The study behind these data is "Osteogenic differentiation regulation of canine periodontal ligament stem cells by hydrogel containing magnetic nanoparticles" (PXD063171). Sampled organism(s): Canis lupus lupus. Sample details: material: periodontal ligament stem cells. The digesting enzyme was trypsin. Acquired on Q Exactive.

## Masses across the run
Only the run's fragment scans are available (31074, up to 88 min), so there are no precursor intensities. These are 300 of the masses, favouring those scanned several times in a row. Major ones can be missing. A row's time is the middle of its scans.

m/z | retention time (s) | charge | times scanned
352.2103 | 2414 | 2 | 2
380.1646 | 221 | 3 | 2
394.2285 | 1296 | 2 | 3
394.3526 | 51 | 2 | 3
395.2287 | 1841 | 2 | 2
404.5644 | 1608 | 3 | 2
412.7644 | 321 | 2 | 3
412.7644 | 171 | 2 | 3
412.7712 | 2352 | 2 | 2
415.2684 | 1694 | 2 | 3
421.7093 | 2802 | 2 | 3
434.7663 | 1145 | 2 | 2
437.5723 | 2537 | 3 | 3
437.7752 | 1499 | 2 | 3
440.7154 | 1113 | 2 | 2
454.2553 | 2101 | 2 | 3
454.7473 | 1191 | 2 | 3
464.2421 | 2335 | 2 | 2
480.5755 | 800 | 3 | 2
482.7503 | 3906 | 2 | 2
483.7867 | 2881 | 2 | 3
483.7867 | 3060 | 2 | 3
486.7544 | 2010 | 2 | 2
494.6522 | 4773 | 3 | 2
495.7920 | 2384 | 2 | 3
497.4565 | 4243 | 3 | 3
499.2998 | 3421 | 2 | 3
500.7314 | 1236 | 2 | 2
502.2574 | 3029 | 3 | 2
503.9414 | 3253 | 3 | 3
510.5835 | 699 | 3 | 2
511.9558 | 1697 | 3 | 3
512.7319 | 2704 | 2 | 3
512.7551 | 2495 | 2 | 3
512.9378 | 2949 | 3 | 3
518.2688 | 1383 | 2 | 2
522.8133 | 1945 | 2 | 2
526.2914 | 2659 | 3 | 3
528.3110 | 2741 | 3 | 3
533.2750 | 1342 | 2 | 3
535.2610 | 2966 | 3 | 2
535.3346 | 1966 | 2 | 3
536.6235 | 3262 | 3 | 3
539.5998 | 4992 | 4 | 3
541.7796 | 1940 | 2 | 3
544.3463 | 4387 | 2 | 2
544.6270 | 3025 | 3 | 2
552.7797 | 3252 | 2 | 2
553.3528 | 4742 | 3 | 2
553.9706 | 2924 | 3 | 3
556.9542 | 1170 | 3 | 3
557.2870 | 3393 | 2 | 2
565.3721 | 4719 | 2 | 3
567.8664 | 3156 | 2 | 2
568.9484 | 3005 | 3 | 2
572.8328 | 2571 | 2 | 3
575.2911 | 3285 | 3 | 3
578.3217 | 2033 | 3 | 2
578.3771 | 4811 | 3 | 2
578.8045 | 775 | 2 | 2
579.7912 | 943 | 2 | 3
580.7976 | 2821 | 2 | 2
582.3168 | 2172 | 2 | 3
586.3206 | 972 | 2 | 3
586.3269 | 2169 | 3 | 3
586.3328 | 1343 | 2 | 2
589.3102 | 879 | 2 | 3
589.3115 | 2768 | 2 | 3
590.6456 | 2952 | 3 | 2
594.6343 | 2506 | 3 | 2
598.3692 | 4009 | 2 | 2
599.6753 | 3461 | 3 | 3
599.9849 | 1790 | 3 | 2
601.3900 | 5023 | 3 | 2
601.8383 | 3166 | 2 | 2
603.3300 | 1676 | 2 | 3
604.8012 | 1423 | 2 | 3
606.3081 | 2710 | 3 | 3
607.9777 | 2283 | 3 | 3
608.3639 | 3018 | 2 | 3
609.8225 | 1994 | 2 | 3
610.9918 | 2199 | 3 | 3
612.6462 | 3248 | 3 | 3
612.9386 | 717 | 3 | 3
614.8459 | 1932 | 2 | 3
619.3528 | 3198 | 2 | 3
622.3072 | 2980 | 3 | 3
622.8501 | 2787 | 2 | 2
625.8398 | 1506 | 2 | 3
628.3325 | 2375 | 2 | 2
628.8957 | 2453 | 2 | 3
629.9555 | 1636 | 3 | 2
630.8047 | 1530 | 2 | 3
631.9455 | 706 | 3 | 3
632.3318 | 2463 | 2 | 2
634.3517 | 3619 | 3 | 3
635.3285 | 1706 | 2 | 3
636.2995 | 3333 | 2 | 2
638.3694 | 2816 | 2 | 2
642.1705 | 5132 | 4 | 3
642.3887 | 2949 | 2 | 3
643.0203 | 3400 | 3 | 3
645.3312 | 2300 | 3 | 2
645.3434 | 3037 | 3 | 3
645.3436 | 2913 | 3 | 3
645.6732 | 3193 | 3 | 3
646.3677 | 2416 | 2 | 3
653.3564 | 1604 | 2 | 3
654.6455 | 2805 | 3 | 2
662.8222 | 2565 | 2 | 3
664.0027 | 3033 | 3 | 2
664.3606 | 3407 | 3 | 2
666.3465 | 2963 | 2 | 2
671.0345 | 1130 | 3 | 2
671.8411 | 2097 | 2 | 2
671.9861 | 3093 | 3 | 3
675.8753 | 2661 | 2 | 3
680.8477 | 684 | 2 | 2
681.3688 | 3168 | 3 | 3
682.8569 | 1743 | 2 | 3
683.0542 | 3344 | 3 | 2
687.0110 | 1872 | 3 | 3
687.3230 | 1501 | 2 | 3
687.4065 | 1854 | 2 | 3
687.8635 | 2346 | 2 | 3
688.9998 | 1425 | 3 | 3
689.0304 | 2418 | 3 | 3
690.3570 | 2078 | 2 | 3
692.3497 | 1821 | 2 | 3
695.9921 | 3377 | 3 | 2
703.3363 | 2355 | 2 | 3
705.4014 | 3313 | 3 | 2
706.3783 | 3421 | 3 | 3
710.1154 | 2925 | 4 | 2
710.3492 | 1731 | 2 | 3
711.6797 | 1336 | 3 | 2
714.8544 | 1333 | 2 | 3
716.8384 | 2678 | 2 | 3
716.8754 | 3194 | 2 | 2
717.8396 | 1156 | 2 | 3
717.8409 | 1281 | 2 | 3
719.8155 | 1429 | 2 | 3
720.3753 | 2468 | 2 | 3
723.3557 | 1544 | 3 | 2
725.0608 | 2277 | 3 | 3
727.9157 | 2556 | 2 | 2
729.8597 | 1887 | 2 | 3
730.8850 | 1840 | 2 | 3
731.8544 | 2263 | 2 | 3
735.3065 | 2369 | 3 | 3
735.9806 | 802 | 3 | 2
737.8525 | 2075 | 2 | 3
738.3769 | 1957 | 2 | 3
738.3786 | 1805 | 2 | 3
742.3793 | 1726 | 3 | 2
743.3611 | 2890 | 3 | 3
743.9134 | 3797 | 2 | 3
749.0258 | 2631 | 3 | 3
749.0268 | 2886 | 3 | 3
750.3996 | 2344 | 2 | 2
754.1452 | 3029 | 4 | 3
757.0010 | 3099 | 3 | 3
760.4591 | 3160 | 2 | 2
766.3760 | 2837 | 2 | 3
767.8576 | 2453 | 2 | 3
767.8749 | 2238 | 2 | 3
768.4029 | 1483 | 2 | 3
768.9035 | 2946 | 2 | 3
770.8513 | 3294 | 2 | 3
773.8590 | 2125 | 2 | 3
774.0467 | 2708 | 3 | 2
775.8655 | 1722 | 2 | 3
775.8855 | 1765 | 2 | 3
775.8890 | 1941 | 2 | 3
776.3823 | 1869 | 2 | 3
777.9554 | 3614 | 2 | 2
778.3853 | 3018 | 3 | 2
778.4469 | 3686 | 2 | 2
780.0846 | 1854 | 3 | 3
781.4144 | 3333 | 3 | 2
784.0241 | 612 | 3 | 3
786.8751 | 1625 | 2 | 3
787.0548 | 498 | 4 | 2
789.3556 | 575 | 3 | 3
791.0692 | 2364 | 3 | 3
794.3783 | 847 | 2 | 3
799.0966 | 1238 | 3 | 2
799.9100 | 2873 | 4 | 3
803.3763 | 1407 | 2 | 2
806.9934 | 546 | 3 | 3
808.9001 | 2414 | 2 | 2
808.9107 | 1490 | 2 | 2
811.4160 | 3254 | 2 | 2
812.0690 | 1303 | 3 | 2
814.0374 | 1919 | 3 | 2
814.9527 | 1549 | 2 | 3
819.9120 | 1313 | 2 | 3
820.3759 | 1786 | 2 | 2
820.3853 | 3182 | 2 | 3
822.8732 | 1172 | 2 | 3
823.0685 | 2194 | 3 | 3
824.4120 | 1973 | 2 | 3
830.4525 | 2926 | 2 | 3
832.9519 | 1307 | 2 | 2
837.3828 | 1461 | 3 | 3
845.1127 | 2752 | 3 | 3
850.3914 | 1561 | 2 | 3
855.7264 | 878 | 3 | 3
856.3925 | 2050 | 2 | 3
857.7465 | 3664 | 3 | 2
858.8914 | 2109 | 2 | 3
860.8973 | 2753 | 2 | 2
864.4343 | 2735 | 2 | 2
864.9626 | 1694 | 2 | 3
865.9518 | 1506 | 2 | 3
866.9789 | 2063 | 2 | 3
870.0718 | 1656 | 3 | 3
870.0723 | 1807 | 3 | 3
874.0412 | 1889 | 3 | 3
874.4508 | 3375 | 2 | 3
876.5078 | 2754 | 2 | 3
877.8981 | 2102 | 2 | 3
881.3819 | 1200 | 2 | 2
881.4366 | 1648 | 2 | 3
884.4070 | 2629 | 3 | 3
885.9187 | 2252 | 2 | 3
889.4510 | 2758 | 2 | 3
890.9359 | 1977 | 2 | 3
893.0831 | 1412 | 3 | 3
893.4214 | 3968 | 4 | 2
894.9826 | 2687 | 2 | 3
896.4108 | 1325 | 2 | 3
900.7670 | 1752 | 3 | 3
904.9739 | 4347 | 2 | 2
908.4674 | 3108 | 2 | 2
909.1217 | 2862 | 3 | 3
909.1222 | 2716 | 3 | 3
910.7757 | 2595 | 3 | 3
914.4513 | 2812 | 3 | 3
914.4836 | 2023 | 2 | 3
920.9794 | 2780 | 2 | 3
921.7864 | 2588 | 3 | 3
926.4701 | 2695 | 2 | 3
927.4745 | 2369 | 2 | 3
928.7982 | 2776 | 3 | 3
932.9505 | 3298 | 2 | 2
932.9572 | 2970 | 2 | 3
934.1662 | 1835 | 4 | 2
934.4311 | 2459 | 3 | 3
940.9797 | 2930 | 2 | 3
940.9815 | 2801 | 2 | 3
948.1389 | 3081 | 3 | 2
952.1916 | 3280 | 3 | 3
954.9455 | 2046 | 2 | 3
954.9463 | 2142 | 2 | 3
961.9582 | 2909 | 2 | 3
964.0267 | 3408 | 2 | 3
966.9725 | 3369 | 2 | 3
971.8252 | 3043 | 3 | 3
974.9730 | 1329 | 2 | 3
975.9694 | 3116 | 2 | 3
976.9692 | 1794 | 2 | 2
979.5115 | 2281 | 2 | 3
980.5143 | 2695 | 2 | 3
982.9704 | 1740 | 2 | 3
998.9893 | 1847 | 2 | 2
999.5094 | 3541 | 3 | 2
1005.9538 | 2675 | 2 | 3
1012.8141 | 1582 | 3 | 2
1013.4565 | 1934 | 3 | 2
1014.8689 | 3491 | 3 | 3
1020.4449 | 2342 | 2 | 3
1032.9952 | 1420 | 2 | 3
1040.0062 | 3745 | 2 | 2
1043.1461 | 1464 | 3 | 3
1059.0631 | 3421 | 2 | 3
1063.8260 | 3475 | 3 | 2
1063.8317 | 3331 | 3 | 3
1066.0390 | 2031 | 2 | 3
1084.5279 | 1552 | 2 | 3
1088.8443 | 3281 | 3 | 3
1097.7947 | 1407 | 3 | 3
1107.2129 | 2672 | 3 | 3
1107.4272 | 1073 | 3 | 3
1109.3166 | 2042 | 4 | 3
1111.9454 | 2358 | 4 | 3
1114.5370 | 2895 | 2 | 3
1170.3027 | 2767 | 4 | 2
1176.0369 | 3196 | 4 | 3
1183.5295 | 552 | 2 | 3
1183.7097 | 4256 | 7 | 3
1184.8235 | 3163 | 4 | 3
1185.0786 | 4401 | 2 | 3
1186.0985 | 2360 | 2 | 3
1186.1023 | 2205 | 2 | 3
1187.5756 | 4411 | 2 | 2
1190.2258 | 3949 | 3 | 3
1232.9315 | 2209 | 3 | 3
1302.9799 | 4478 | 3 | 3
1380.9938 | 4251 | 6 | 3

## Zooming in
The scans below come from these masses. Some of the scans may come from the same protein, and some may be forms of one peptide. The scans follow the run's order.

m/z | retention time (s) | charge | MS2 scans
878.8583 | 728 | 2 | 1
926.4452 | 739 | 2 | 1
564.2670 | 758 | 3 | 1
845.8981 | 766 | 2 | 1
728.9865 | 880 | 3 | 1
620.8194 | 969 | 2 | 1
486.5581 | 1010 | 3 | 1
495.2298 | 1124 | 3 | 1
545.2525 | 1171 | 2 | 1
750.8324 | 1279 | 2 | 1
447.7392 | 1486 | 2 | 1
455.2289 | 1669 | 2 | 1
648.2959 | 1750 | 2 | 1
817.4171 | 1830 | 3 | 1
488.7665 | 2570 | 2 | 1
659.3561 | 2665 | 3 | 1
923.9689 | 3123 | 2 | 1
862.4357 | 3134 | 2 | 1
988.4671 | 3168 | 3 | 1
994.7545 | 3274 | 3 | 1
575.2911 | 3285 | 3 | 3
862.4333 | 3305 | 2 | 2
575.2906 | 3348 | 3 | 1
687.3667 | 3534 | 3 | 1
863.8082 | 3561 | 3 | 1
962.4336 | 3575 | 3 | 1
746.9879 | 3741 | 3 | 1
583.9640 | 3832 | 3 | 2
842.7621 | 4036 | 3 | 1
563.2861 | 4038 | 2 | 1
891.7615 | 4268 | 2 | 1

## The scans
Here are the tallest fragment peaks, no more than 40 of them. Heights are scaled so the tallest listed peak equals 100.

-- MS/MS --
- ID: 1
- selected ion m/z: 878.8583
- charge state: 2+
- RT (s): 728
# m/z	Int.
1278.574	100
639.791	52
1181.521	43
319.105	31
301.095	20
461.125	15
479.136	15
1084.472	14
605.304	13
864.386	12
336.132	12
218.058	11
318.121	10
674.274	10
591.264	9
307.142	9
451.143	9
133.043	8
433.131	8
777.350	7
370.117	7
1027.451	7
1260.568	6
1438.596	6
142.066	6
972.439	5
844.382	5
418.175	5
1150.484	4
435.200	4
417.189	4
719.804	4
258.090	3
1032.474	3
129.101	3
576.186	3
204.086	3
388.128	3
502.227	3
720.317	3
Explained peaks: none made
Candidate: not identified

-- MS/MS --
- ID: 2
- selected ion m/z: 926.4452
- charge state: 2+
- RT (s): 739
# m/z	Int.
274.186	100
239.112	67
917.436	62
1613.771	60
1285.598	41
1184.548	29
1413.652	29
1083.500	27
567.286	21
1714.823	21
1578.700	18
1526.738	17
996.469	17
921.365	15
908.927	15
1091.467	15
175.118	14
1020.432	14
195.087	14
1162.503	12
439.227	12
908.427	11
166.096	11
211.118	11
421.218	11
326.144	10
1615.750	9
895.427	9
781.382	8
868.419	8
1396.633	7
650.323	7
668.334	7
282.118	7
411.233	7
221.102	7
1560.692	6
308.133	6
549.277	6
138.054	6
Explained peaks: y1 +R (175.12); y2 +V (274.19); y7 (781.38); y8 +S (868.42); y17 (1714.82); b16 (1578.70); b16-H2O (1560.69); parent-H2O++ (917.44)
Candidate: HASLQTTSTGSGSFTDVR
Match probability: 40%
Alternatives: -

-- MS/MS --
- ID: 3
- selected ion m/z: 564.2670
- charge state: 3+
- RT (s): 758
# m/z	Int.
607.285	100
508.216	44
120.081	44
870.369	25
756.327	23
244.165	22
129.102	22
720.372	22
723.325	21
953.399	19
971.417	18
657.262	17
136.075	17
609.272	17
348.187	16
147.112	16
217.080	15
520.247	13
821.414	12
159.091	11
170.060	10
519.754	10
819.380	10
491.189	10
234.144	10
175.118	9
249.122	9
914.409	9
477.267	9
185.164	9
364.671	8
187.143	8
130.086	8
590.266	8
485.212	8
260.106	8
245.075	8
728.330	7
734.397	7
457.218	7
Explained peaks: y1 +K (147.11); y2 +S (234.14); y3 +N (348.19); y4 +C(cam) (508.22); y5 +V (607.29); y6 +I (720.37); y7 +T (821.41); b4 (485.21); b6 +GD (657.26); b7 +V (756.33); b8 +N (870.37); b9 +T (971.42); y1-H2O (129.10); y1-NH3 (130.09); y4-NH3 (491.19); b9-H2O (953.40); a2 (249.12); a4 (457.22); a7 (728.33); int(VC(cam)) (260.11); F immonium (120.08)
Candidate: FEAHGDVNTIVC(cam)NSK
Match probability: 99%
Alternatives: -

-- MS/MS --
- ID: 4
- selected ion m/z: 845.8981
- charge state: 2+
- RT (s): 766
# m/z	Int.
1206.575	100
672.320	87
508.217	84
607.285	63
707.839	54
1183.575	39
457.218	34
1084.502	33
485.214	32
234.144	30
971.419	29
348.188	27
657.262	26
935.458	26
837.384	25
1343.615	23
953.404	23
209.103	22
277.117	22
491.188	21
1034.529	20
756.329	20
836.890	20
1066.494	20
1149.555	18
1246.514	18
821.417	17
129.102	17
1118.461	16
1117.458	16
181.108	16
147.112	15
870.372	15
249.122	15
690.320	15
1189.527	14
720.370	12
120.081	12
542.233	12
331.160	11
The same neutral mass as scan 3, in a different charge state and at about the same time. Shared peaks include that scan's b9, y1, y2, y3, y4, y5, y6 and y7.
Explained peaks: y1 +K (147.11); y2 +S (234.14); y3 +N (348.19); y4 +C(cam) (508.22); y5 +V (607.29); y6 +I (720.37); y7 +T (821.42); y8 +N (935.46); y9 +V (1034.53); y10 +D (1149.56); y11 +G (1206.58); y12++ +H (672.32); y13++ +A (707.84); b2 +FE (277.12); b4 +AH (485.21); b5 +G (542.23); b6 +D (657.26); b7 +V (756.33); b8 +N (870.37); b9 +T (971.42); b10 +I (1084.50); b11 +V (1183.58); y1-H2O (129.10); y3-NH3 (331.16); y4-NH3 (491.19); b9-H2O (953.40); b10-H2O (1066.49); a2 (249.12); a4 (457.22); parent-H2O++ (836.89); parent-NH3++ (837.38); int(AH-CO) (181.11); int(AH) (209.10); F immonium (120.08)
Candidate: FEAHGDVNTIVC(cam)NSK
Match probability: 99%
Alternatives: -

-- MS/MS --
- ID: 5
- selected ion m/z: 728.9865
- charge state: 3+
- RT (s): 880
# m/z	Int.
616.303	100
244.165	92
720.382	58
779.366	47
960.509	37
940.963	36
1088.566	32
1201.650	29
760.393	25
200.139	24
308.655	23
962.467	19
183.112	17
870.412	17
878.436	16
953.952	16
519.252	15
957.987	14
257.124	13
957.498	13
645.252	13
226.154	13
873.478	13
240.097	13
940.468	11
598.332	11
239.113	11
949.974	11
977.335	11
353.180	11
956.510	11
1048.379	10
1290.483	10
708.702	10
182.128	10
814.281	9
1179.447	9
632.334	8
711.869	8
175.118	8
Explained peaks: y1 +R (175.12); y5 (519.25); y6 +P (616.30); y6++ (308.66); y7 +Y (779.37); y8 +V (878.44); b10 (1179.45); b2-H2O (240.10); b6-NH3 (814.28); b7-NH3 (977.34); b8-NH3 (1048.38); b11-NH3 (1290.48); b11-H2O++ (645.25)
Candidate: QEEC(cam)HFYAGGQVYPGEASR
Match probability: 90%
Alternatives: -

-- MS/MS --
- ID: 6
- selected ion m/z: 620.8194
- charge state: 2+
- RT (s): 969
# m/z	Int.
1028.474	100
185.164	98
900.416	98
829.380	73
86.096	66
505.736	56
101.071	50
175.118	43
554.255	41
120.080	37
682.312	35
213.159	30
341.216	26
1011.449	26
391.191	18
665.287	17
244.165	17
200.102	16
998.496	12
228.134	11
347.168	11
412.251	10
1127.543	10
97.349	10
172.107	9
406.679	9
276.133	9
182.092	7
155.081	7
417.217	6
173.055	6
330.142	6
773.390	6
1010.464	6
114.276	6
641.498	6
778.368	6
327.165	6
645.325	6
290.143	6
Explained peaks: y1 +R (175.12); y2 +D (290.14); y3 +T (391.19); y4 +Y (554.26); y5 +Q (682.31); y6 +F (829.38); y7 +A (900.42); y8 +Q (1028.47); y9 +V (1127.54); b2 +LV (213.16); b3 +Q (341.22); b4 +A (412.25); y5-NH3 (665.29); y6-NH3++ (406.68); y8-H2O (1010.46); y8-NH3 (1011.45); y8-H2O++ (505.74); a2 (185.16); int(QA-CO) (172.11); int(QA) (200.10); int(VQ) (228.13); int(FQ) (276.13); int(QAF) (347.17); L/I immonium (86.10); Q immonium (101.07); F immonium (120.08)
Candidate: LVQAFQYTDR
Match probability: 99%
Alternatives: -

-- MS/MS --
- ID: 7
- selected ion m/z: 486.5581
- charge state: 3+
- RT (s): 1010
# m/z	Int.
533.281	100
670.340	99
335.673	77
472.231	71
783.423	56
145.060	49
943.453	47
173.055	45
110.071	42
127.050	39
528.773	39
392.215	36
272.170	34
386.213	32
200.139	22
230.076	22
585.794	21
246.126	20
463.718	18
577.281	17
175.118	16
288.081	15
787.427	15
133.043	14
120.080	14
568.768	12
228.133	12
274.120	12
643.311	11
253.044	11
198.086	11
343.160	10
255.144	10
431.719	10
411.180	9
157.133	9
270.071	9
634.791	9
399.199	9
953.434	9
Explained peaks: y1 +R (175.12); y2 +P (272.17); y3 +N (386.21); y4 +F (533.28); y5 +H (670.34); y5++ (335.67); y6 +L (783.42); y6++ (392.22); y7 +C(cam) (943.45); y7++ (472.23); y8++ +L (528.77); y9++ +N (585.79); y10++ +D (643.31); b2 +DG (173.06); b3 +D (288.08); y2-NH3 (255.14); y7-NH3++ (463.72); y9-NH3++ (577.28); y10-NH3++ (634.79); b3-H2O (270.07); a2 (145.06); int(NL-CO) (200.14); int(NL) (228.13); int(DN) (230.08); int(LC(cam)-CO) (246.13); int(LC(cam)) (274.12); int(DNL) (343.16); int(C(cam)LH) (411.18); H immonium (110.07); F immonium (120.08); C(cam) immonium (133.04)
Candidate: DGDNLC(cam)LHFNPR
Match probability: 99%
Alternatives: -

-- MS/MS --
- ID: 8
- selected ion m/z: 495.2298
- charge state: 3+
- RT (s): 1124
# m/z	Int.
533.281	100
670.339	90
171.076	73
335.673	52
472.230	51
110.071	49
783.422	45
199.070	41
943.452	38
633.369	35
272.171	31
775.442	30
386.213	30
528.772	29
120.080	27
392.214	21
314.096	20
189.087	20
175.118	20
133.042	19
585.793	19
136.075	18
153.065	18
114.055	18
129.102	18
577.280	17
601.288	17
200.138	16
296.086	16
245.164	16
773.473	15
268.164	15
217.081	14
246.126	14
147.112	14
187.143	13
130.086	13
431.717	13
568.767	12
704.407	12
Against scan 7, this peptide measures about 26.02 Da heavier. Recurring here: scan 7's y5, y5++, y6, y6++, y7, y7++, y8++ and y9++. Moved by the same mass: that scan's b2 to 199.07, b3 to 314.10.
Explained peaks: y1 +R (175.12); y2 +P (272.17); y3 +N (386.21); y4 +F (533.28); y5 +H (670.34); y5++ (335.67); y6 +L (783.42); y6++ (392.21); y7 +C(cam) (943.45); y7++ (472.23); y8++ +L (528.77); y9++ +N (585.79); b2 +(+26)-DG (199.07); b3 +D (314.10); y9-NH3++ (577.28); b3-H2O (296.09); a1 (114.06); a2 (171.08); H immonium (110.07); F immonium (120.08); C(cam) immonium (133.04)
Candidate: (+26)-DGDNLC(cam)LHFNPR
Match probability: 85%
Alternatives: -

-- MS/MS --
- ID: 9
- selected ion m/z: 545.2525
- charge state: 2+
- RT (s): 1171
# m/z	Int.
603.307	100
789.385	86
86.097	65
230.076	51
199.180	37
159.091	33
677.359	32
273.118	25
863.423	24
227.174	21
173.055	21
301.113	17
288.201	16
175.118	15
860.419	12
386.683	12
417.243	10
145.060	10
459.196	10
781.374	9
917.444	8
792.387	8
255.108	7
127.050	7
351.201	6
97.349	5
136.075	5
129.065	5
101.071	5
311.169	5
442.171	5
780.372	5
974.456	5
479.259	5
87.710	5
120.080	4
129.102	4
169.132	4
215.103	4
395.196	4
Explained peaks: y1 +R (175.12); y2 +L (288.20); y3 +E (417.24); y5 +GE (603.31); y6 +W (789.39); y6++ (395.20); y7 +A (860.42); y8 +G (917.44); y9 +G (974.46); b2 +DG (173.06); b3 +G (230.08); b4 +A (301.11); y6-NH3++ (386.68); a2 (145.06); a4 (273.12); int(GA-CO) (101.07); int(GA) (129.07); L/I immonium (86.10); W immonium (159.09)
Candidate: DGGAWGEELR
Match probability: 99%
Alternatives: -
Likely interfering peptide: LLADPTGAFGK (2+, m/z 545.30): b2 (227.17); y3 (351.20); y5 (479.26); y7 (677.36); y8 (792.39); y9 (863.42)

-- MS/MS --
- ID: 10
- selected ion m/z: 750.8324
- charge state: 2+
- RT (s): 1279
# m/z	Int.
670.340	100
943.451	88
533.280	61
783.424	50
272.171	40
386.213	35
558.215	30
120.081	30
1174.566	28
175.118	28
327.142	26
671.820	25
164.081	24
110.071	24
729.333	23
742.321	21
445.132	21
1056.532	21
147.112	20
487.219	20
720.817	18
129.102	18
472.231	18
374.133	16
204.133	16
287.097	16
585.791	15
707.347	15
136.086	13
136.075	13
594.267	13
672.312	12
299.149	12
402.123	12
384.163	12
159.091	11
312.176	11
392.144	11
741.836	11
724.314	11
Relative to scan 7, the neutral mass is about 43.00 Da heavier. Recurring here: scan 7's y2, y3, y4, y5, y6, y7, y7++ and y9++.
Explained peaks: y1 +R (175.12); y2 +P (272.17); y3 +N (386.21); y4 +F (533.28); y5 +H (670.34); y6 +L (783.42); y7 +C(cam) (943.45); y7++ (472.23); y8 +L (1056.53); y9++ +N (585.79); y11++ +GD (671.82); b4 (445.13); b5 +L (558.22); parent-H2O++ (741.84); parent-NH3++ (742.32); int(GDN) (287.10); H immonium (110.07); F immonium (120.08)
Candidate: (carb)-DGDNLC(cam)LHFNPR
Match probability: 90%
Alternatives: -

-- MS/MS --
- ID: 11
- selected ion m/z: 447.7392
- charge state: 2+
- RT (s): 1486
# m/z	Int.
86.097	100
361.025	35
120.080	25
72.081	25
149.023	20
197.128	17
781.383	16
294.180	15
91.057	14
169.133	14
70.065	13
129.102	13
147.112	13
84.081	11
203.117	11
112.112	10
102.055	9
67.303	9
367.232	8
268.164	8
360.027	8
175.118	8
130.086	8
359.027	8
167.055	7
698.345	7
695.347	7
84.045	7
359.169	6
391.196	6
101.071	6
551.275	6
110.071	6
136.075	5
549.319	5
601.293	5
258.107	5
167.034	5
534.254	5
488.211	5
Explained peaks: none made
Candidate: no confident match

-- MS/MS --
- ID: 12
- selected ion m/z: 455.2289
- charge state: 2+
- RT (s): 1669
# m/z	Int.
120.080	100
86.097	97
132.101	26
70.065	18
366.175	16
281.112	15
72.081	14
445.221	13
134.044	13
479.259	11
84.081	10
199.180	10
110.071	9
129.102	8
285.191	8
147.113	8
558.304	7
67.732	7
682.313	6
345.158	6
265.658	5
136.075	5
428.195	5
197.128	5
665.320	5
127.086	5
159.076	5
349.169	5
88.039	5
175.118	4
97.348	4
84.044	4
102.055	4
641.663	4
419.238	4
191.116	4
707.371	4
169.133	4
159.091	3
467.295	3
Explained peaks: y1 +D (134.04); y2 +F (281.11); b2 +(carb)-IK (285.19); b3 +C(cam) (445.22); b4 +L (558.30); b3-NH3 (428.20); a1 (129.10); int(C(cam)LA) (345.16); K-NH3 immonium (84.08); L/I immonium (86.10); D immonium (88.04); F immonium (120.08)
Candidate: (carb)-IKC(cam)LAFD
Match probability: 50%
Alternatives: IK(carb)C(cam)LAFD (40%)
Localization is not certain.

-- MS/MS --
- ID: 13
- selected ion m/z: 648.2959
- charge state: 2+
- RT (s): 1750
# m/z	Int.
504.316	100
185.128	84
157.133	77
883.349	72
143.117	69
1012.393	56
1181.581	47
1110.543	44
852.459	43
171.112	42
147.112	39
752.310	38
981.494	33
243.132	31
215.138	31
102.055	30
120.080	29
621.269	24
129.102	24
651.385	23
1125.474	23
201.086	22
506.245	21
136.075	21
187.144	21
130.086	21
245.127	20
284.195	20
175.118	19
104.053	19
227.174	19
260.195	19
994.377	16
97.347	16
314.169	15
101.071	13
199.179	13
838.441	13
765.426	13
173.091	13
Explained peaks: y1 +K (147.11); y4 +TEE (506.25); y5 +D (621.27); y6 +M (752.31); y7 +M (883.35); y8 +E (1012.39); y9 +L (1125.47); b2 +GL (171.11); b3 +L (284.20); y1-H2O (129.10); y1-NH3 (130.09); y8-H2O (994.38); a2 (143.12); E immonium (102.06); M immonium (104.05)
Candidate: GLLEMMDTEEK
Match probability: 99%
Alternatives: -
Likely interfering peptide: IAEESNFPFIK (2+, m/z 647.84): b2 (185.13); y2 (260.20); b3 (314.17); y4 (504.32); y5 (651.39); y6 (765.43); y7 (852.46); y8 (981.49); y9 (1110.54); y10 (1181.58)

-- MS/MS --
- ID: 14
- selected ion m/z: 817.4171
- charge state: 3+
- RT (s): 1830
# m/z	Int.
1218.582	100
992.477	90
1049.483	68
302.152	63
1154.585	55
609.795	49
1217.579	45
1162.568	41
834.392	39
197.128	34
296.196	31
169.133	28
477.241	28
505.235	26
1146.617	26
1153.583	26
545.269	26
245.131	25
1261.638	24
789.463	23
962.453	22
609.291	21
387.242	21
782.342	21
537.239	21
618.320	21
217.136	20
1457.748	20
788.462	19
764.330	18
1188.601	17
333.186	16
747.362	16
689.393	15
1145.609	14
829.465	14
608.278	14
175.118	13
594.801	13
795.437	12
Explained peaks: none made
Candidate: not identified

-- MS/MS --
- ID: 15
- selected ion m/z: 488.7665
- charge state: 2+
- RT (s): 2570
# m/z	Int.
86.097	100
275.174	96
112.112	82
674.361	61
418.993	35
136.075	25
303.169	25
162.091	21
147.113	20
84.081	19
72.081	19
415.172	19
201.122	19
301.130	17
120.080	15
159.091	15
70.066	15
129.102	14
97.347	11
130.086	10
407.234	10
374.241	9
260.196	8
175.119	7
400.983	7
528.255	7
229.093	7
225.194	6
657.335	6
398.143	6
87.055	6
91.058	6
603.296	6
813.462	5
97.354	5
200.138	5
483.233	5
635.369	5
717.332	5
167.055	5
Explained peaks: none made
Candidate: no reliable match

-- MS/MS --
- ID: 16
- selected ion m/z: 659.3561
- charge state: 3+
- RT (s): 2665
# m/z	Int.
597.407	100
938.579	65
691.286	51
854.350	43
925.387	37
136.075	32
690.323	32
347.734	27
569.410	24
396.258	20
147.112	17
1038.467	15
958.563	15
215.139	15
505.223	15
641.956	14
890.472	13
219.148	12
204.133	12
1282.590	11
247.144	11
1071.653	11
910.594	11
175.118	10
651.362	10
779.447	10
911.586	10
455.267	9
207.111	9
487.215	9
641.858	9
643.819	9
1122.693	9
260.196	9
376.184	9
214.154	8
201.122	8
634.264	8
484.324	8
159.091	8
Explained peaks: y1 +K (147.11); y2 +G (204.13); y4 +GD (376.18); y5 +E (505.22); y6 +E (634.26); y7 +G (691.29); y8 +Y (854.35); y9 +A (925.39); y10 +L (1038.47); y12 +PF (1282.59); y13++ +P (690.32); b4 (484.32); b5 +I (597.41); b6++ +P (347.73); b7++ +P (396.26); b8 +F (938.58); b10 +LA (1122.69); y5-H2O (487.22); a5 (569.41); int(IT) (215.14); int(IPPF) (455.27); Y immonium (136.08)
Candidate: RIITIPPFLAYGEEGDGK
Match probability: 99%
Alternatives: -

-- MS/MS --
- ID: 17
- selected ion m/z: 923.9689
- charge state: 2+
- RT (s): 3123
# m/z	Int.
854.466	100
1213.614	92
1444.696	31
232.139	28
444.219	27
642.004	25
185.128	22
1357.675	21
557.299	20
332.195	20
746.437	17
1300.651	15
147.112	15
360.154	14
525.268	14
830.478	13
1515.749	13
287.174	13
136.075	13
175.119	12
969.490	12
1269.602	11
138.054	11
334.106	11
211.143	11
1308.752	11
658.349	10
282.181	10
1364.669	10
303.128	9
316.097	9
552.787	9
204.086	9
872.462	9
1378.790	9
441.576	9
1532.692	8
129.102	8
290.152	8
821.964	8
Explained peaks: y1 +R (175.12); y2 +G (232.14); y4 +PN(deam) (444.22); y5 +L (557.30); y6 +T (658.35); y8 +PV (854.47); y9 +D (969.49); y11 +PF (1213.61); y12 +S (1300.65); y13 +G (1357.68); y14 +S (1444.70); y15 +A (1515.75); b2 +AI (185.13); b3 +F (332.20); int(LP) (211.14); int(ASGS) (303.13); int(PFD) (360.15)
Candidate: AIFASGSPFDPVTLPN(deam)GR
Match probability: 98%
Alternatives: -

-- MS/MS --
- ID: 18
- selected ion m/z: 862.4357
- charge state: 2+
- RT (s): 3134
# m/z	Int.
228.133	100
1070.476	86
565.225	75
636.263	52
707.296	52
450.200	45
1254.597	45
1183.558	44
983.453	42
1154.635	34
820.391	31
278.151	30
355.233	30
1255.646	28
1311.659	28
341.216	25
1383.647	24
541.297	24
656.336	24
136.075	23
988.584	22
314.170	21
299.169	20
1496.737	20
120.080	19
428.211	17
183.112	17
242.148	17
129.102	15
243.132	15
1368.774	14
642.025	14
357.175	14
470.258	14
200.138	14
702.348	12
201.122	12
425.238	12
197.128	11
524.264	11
Explained peaks: y2 +MK (278.15); y4 +GD (450.20); y5 +D (565.23); y6 +A (636.26); y7 +A (707.30); y8 +L (820.39); y9 +Y (983.45); y10 +S (1070.48); y11 +I (1183.56); y12 +A (1254.60); y13 +E (1383.65); y14 +L (1496.74); b2 +LN (228.13); b3 +L (341.22); b4 +E (470.26); b5 +A (541.30); y1-H2O (129.10); b5-NH3 (524.26); a2 (200.14); int(IS-H2O) (183.11); int(IS) (201.12); int(LE) (243.13); int(LEA) (314.17); int(NLE) (357.18); int(NLEA) (428.21); Y immonium (136.08)
Candidate: LNLEAISYLAADGDMK
Match probability: 99%
Alternatives: -

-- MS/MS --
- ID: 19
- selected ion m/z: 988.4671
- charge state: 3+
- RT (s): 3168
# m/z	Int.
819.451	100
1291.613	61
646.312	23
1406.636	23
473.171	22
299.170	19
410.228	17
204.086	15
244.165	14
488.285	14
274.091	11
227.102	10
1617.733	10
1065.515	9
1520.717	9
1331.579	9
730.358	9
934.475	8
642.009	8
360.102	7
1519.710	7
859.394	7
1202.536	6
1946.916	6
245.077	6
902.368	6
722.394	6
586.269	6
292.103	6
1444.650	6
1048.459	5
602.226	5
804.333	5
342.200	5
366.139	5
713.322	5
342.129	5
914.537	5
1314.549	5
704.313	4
Explained peaks: y2 +PK (244.17); y4 +PF (488.29); y6 +PH (722.39); y7 +P (819.45); y7++ (410.23); y8 +D (934.48); y9 +M (1065.52); y11 +PE (1291.61); y11++ (646.31); y12 +D (1406.64); y13 +L (1519.71); b3 +IGQ (299.17); b7 (730.36); b8 +E (859.39); b11 +LDD (1202.54); b12 +E (1331.58); b13 +L (1444.65); b7-NH3 (713.32); b12-NH3 (1314.55); int(PE) (227.10); int(DE) (245.08); int(DPE) (342.13); int(VEL) (342.20); int(DDE) (360.10); int(DPEM) (473.17); y13 isotope (1520.72)
Candidate: IGQMSNVELDDELLDPEMDPPHPFPK
Match probability: 99%
Alternatives: -

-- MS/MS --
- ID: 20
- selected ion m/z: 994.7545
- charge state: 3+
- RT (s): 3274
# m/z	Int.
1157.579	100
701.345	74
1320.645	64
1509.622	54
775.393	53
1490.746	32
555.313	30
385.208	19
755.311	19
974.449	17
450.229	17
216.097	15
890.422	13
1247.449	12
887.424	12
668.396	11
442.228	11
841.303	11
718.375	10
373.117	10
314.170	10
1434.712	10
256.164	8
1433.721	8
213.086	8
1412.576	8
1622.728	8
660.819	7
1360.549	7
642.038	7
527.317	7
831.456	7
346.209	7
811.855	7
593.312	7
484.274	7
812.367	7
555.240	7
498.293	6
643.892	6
Explained peaks: y3 +AQK (346.21); y6 +PEE (701.35); y7 +W (887.42); y8 +S (974.45); y11 +DC(cam)Y (1412.58); y12 +P (1509.62); y12++ (755.31); y13 +L (1622.73); y13++ (811.86); b2 +SQ (216.10); b7 (841.30); b10 +YDQ (1247.45); b11 +I (1360.55); int(PDC(cam)) (373.12); int(PEEAQ) (555.24)
Candidate: SQMYDTDYDQILPDC(cam)YSWPEEAQK
Match probability: 90%
Alternatives: -
Likely interfering peptide: AIAELGIYPAVDPLDSTSR (2+, m/z 994.52): b3 (256.16); b4 (385.21); y4 (450.23); b5 (498.29); b6 (555.31); b7 (668.40); y7 (775.39); b8 (831.46); y8 (890.42); y11 (1157.58); y12 (1320.65); y13 (1433.72); y14 (1490.75)

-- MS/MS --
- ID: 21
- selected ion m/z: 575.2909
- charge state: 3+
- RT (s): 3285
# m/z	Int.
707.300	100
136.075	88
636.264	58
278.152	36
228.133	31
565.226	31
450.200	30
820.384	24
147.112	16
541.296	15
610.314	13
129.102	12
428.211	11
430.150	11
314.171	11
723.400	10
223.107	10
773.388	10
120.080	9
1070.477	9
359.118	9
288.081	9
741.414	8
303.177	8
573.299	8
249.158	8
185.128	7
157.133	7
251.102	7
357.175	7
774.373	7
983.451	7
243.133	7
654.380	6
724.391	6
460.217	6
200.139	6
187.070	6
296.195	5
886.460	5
The same neutral mass as scan 18, at another charge, but 3 min later. Shared peaks include scan 18's y2, y4, y5, y6, y7, y8, y9 and y10.
Explained peaks: y1 +K (147.11); y2 +M (278.15); y4 +GD (450.20); y5 +D (565.23); y6 +A (636.26); y7 +A (707.30); y8 +L (820.38); y9 +Y (983.45); y10 +S (1070.48); b2 +LN (228.13); b5 +LEA (541.30); b6 +I (654.38); b7 +S (741.41); y1-H2O (129.10); b7-H2O (723.40); b7-NH3 (724.39); b8-H2O (886.46); a2 (200.14); int(AI-CO) (157.13); int(AI) (185.13); int(AD) (187.07); int(SY-CO) (223.11); int(LE) (243.13); int(SY) (251.10); int(DGD) (288.08); int(LEA) (314.17); int(NLE) (357.18); int(ADGD) (359.12); int(NLEA) (428.21); Y immonium (136.08)
Candidate: LNLEAISYLAADGDMK
Match probability: 99%
Alternatives: -

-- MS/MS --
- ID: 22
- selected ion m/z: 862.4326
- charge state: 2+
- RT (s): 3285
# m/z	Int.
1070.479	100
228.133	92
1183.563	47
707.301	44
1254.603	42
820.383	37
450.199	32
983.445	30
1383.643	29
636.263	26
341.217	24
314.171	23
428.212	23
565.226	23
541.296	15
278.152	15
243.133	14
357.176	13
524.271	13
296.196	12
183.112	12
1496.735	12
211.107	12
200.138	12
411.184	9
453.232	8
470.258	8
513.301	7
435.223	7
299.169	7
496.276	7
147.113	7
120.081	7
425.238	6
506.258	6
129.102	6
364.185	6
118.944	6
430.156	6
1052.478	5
Same neutral mass as scan 21, in a different charge state and at about the same time. Shared peaks include that scan's y2, y4, y5, y6, y7, y8, y9 and y10.
Explained peaks: y1 +K (147.11); y2 +M (278.15); y4 +GD (450.20); y5 +D (565.23); y6 +A (636.26); y7 +A (707.30); y8 +L (820.38); y9 +Y (983.45); y10 +S (1070.48); y11 +I (1183.56); y12 +A (1254.60); y13 +E (1383.64); y14 +L (1496.74); b2 +LN (228.13); b3 +L (341.22); b4 +E (470.26); b5 +A (541.30); y1-H2O (129.10); y10-H2O (1052.48); b2-NH3 (211.11); b4-NH3 (453.23); b5-NH3 (524.27); a2 (200.14); a5 (513.30); int(LE) (243.13); int(LEA) (314.17); int(NLE) (357.18); int(ISY) (364.19); int(NLEA) (428.21); int(AISY) (435.22)
Candidate: LNLEAISYLAADGDMK
Match probability: 99%
Alternatives: -

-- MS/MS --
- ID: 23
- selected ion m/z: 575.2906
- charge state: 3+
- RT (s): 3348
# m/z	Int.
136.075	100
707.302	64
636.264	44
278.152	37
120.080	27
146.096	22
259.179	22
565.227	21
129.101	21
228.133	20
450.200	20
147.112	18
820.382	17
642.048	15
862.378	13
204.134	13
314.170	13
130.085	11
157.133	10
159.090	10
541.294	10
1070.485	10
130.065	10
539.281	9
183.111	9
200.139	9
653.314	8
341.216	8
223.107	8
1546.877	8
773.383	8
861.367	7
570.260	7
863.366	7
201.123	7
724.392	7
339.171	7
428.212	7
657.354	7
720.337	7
Same neutral mass as scan 22, in a different charge state. Shared peaks include scan 22's y1, y2, y4, y5, y6, y7, y8 and y10.
Explained peaks: y1 +K (147.11); y2 +M (278.15); y4 +GD (450.20); y5 +D (565.23); y6 +A (636.26); y7 +A (707.30); y8 +L (820.38); y10 +SY (1070.49); b2 +LN (228.13); b3 +L (341.22); b5 +EA (541.29); y1-H2O (129.10); y1-NH3 (130.09); a2 (200.14); int(IS-H2O) (183.11); int(IS) (201.12); int(LEA) (314.17); int(NLEA) (428.21); Y immonium (136.08)
Candidate: LNLEAISYLAADGDMK
Match probability: 99%
Alternatives: -

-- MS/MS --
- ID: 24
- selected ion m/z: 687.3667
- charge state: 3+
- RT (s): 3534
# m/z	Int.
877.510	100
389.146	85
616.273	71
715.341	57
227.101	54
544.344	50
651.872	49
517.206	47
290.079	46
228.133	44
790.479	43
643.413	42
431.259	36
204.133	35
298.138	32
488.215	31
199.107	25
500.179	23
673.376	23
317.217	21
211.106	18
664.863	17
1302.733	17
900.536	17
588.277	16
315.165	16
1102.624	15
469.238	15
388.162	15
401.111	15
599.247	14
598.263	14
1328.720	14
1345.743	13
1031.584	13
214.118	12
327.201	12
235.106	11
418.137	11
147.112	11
Explained peaks: y1 +K (147.11); y2 +G (204.13); y3 +L (317.22); y4 +N (431.26); y5 +L (544.34); y6 +V (643.41); y7 +F (790.48); y8 +S (877.51); y12 (1345.74); y12++ (673.38); b2 +VQ (228.13); b3 +C(cam) (388.16); b4 +E (517.21); b5 +V (616.27); b6 +V (715.34); y9-NH3 (1031.58); y10-NH3 (1102.62); y12-NH3 (1328.72); y12-NH3++ (664.86); b2-NH3 (211.11); b4-NH3 (500.18); b5-H2O (598.26); b5-NH3 (599.25); a5 (588.28); int(PE-CO) (199.11); int(PE) (227.10); int(SF) (235.11); int(C(cam)E) (290.08); int(PEA) (298.14); int(VLN) (327.20); int(C(cam)EV) (389.15); int(QC(cam)E) (418.14); int(PEAK(carb)) (469.24); int(C(cam)EVV) (488.22)
Candidate: VQC(cam)EVVPEAK(carb)SFVLNLGK
Match probability: 90%
Alternatives: -

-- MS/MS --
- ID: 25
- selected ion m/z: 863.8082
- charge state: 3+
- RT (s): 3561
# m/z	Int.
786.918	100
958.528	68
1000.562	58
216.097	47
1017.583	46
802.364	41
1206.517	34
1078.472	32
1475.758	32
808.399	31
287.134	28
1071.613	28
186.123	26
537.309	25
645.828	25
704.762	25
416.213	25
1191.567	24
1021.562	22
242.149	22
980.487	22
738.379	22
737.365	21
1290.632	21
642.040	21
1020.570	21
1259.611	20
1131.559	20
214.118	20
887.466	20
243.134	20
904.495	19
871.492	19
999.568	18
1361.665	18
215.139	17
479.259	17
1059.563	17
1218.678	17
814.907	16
Explained peaks: y7 (871.49); y8 +S (958.53); y9 +I (1071.61); y10 +F (1218.68); y12 +PC(cam) (1475.76); y12++ (738.38); y13++ +P (786.92); b8 (904.50); b9 +L (1017.58); y11-NH3 (1361.67); b8-NH3 (887.47); b9-H2O (999.57); b9-NH3 (1000.56); int(SQ) (216.10); int(QL) (242.15)
Candidate: QQLNIHGLLPPC(cam)FISQDIQVLR
Match probability: 90%
Alternatives: -

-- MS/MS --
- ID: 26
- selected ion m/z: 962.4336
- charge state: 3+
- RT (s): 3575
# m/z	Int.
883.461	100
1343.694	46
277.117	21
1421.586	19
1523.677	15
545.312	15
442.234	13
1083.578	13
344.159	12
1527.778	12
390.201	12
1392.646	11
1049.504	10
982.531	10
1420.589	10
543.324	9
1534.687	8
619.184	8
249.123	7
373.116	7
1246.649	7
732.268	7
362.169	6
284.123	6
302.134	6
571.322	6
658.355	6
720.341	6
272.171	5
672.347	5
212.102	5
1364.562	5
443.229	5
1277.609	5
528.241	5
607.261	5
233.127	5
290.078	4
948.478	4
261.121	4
Explained peaks: y2 +PR (272.17); y5 +ASL (543.32); y6 +D (658.36); y8 +PQ (883.46); y8++ (442.23); y9 +V (982.53); y10 +T (1083.58); y11 +Y (1246.65); y12 +P (1343.69); y12++ (672.35); y14 +PS (1527.78); b2 +EC(cam) (290.08); b3-H2O (373.12); b5-H2O (619.18); b6-H2O (732.27); int(NP) (212.10); int(PY-CO) (233.13); int(EF-CO) (249.12); int(PY) (261.12); int(EF) (277.12); int(PYT-H2O) (344.16); int(PYT) (362.17)
Candidate: EC(cam)TMDLSEFMNPSPYTVPQDASLPR
Match probability: 90%
Alternatives: -

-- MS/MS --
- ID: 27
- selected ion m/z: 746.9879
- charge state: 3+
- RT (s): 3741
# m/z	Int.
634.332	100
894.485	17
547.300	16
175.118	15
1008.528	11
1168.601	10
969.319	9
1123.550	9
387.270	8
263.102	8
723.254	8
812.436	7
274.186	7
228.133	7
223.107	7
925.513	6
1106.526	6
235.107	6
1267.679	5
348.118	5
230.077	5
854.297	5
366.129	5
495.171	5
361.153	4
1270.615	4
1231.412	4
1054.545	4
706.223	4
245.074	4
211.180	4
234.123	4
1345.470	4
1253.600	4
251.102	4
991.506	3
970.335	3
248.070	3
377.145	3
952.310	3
Explained peaks: y1 +R (175.12); y2 +V (274.19); y3 +L (387.27); y4 +C(cam) (547.30); y5 +S (634.33); y7 +FI (894.49); y8 +N (1008.53); y9 +D (1123.55); y10 +F (1270.62); b2 +YS (251.10); b3 +D (366.13); b4 +E (495.17); b7 +GGN (723.25); b8 +M (854.30); b9 +D (969.32); b11 +FD (1231.41); b12 +N (1345.47); y8-NH3 (991.51); y9-NH3 (1106.53); y10-NH3 (1253.60); b3-H2O (348.12); b7-NH3 (706.22); a2 (223.11); int(DN) (230.08); int(DF-CO) (235.11); int(DE) (245.07); int(SC(cam)) (248.07); int(DF) (263.10); int(ISC(cam)) (361.15); int(FDN) (377.15)
Candidate: YSDEGGNMDFDNFISC(cam)LVR
Match probability: 99%
Alternatives: -

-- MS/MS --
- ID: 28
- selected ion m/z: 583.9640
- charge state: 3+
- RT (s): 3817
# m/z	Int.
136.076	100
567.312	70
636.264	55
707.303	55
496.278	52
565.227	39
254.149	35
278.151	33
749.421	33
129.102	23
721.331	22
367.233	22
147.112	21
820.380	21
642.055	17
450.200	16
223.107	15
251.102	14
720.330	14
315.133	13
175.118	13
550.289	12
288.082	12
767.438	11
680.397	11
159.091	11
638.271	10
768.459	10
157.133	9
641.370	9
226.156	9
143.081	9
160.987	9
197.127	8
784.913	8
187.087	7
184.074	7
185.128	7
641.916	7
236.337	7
Against scan 18, the neutral mass is about 26.01 Da heavier. Shared peaks include scan 18's y2, y4, y5, y6, y7 and y8. Shifted by that mass: that scan's b2 to 254.15, b3 to 367.23, b4 to 496.28, b5 to 567.31.
Explained peaks: y1 +K (147.11); y2 +M (278.15); y4 +GD (450.20); y5 +D (565.23); y6 +A (636.26); y7 +A (707.30); y8 +L (820.38); b2 +(+26)-LN (254.15); b3 +L (367.23); b4 +E (496.28); b5 +A (567.31); b6 +I (680.40); y1-H2O (129.10); b5-NH3 (550.29); b7-H2O (749.42); a2 (226.16); int(AA) (143.08); int(AI-CO) (157.13); int(AI) (185.13); int(SY-CO) (223.11); int(SY) (251.10); int(DGD) (288.08); Y immonium (136.08)
Candidate: (+26)-LNLEAISYLAADGDMK
Match probability: 90%
Alternatives: -

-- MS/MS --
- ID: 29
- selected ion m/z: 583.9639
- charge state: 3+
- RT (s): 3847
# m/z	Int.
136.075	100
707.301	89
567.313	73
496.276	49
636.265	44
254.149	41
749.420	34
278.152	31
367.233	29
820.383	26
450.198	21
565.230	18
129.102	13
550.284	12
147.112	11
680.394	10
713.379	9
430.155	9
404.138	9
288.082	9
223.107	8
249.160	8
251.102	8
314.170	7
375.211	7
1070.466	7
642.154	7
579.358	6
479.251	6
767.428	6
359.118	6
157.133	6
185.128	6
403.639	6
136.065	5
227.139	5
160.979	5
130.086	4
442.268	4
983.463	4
The same precursor as scan 28. The peaks in common include that scan's b6, y1, y2, y4, y5, y6, y7 and y8.
Explained peaks: y1 +K (147.11); y2 +M (278.15); y4 +GD (450.20); y5 +D (565.23); y6 +A (636.27); y7 +A (707.30); y8 +L (820.38); b2 +(+26)-LN (254.15); b3 +L (367.23); b4 +E (496.28); b5 +A (567.31); b6 +I (680.39); b7 +S (767.43); y1-H2O (129.10); y1-NH3 (130.09); b4-NH3 (479.25); b5-NH3 (550.28); b7-H2O (749.42); int(AI-CO) (157.13); int(AI) (185.13); int(SY-CO) (223.11); int(SY) (251.10); int(DGD) (288.08); int(LEA) (314.17); int(ADGD) (359.12); Y immonium (136.08)
Candidate: (+26)-LNLEAISYLAADGDMK
Match probability: 90%
Alternatives: -

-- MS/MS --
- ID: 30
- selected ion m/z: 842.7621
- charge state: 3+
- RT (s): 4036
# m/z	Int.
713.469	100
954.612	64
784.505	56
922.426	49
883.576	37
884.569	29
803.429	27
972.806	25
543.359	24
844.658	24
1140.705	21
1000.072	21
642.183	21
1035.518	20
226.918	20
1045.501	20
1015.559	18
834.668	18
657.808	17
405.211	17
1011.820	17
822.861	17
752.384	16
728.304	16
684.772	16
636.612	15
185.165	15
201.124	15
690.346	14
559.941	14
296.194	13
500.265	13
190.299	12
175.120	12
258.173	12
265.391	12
Explained peaks: y1 +R (175.12); y5 (543.36); y7 +GI (713.47); y8 +A (784.51); y9 +V (883.58); y10 +A (954.61); y12 +SV (1140.71)
Candidate: YC(cam)TFNDDIQGTASVAVAGILAALR
Match probability: 90%
Alternatives: -

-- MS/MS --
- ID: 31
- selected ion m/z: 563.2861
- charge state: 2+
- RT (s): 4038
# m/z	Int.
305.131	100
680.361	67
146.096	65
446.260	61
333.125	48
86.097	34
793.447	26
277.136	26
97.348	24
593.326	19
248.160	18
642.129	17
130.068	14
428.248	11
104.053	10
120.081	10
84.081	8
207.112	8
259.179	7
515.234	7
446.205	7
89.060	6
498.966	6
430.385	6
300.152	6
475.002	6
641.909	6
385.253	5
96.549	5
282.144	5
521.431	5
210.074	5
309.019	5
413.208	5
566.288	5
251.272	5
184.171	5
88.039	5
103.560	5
Explained peaks: none made
Candidate: none found

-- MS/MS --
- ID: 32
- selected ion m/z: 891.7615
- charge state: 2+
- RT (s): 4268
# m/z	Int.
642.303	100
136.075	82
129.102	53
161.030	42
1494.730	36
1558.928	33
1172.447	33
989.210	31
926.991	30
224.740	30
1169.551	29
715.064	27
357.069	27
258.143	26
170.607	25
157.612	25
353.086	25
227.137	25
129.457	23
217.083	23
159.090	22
Explained peaks: none made
Candidate: unknown

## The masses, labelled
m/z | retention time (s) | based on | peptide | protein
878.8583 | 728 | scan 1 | unlabelled | -
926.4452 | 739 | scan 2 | HASLQTTSTGSGSFTDVR (only a guess) | -
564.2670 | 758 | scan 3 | FEAHGDVNTIVC(cam)NSK | LGALS1
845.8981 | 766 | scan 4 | FEAHGDVNTIVC(cam)NSK | LGALS1
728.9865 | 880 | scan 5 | QEEC(cam)HFYAGGQVYPGEASR | PRDX4
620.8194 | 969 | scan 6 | LVQAFQYTDR | PRDX4
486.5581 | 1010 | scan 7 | DGDNLC(cam)LHFNPR | LGALS1
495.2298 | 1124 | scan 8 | (+26)-DGDNLC(cam)LHFNPR | LGALS1
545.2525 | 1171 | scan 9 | DGGAWGEELR | LGALS1
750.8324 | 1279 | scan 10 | (carb)-DGDNLC(cam)LHFNPR | LGALS1
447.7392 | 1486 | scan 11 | unlabelled | -
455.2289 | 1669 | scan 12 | (carb)-IKC(cam)LAFD (site uncertain) | LGALS1
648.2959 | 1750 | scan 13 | GLLEMMDTEEK | PPFIBP1
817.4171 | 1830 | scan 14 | unlabelled | -
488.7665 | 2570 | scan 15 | unlabelled | -
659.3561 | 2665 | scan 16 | RIITIPPFLAYGEEGDGK | FKBP9
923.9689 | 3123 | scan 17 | AIFASGSPFDPVTLPN(deam)GR | ME1
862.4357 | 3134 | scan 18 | LNLEAISYLAADGDMK | LGALS1
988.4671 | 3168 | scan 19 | IGQMSNVELDDELLDPEMDPPHPFPK | Chloride channel protein (A0A8C0PX47)
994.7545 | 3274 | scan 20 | SQMYDTDYDQILPDC(cam)YSWPEEAQK | ME1
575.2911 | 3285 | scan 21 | LNLEAISYLAADGDMK | LGALS1
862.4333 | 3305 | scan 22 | LNLEAISYLAADGDMK | LGALS1
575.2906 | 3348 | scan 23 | LNLEAISYLAADGDMK | LGALS1
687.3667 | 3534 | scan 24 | VQC(cam)EVVPEAK(carb)SFVLNLGK | LGALS1
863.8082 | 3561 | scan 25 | QQLNIHGLLPPC(cam)FISQDIQVLR | ME1
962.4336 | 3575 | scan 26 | EC(cam)TMDLSEFMNPSPYTVPQDASLPR | Chloride channel protein (A0A8C0PX47)
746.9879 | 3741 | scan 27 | YSDEGGNMDFDNFISC(cam)LVR | Calpain small subunit 1 (A0A8C0T3L1)
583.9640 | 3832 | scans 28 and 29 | (+26)-LNLEAISYLAADGDMK | LGALS1
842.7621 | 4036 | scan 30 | YC(cam)TFNDDIQGTASVAVAGILAALR | ME1
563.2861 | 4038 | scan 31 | unlabelled | -
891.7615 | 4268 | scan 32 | unlabelled | -

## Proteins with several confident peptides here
- Scans 3, 4, 7, 8, 9, 10, 12, 18, 21, 22, 23, 24, 28 and 29: 6 peptides of Galectin (LGALS1, A0A8P0SV03). These scans cover residues 81-135 and 174-196 of its 196 residues.
- Scans 5 and 6: 2 peptides of thioredoxin-dependent peroxiredoxin (PRDX4, A0A8I3QAR9). These scans cover residues 49-67 and 232-241 of its 272 residues.
- Scans 17, 20, 25 and 30: 4 peptides of Malic enzyme (ME1, A0A8C0MKN3). These scans cover residues 36-57, 263-286, 428-445 and 542-565 of its 572 residues.
- Scans 19 and 26: 2 peptides of Chloride channel protein (A0A8C0PX47). These scans cover residues 60-85 and 735-759 of its 808 residues.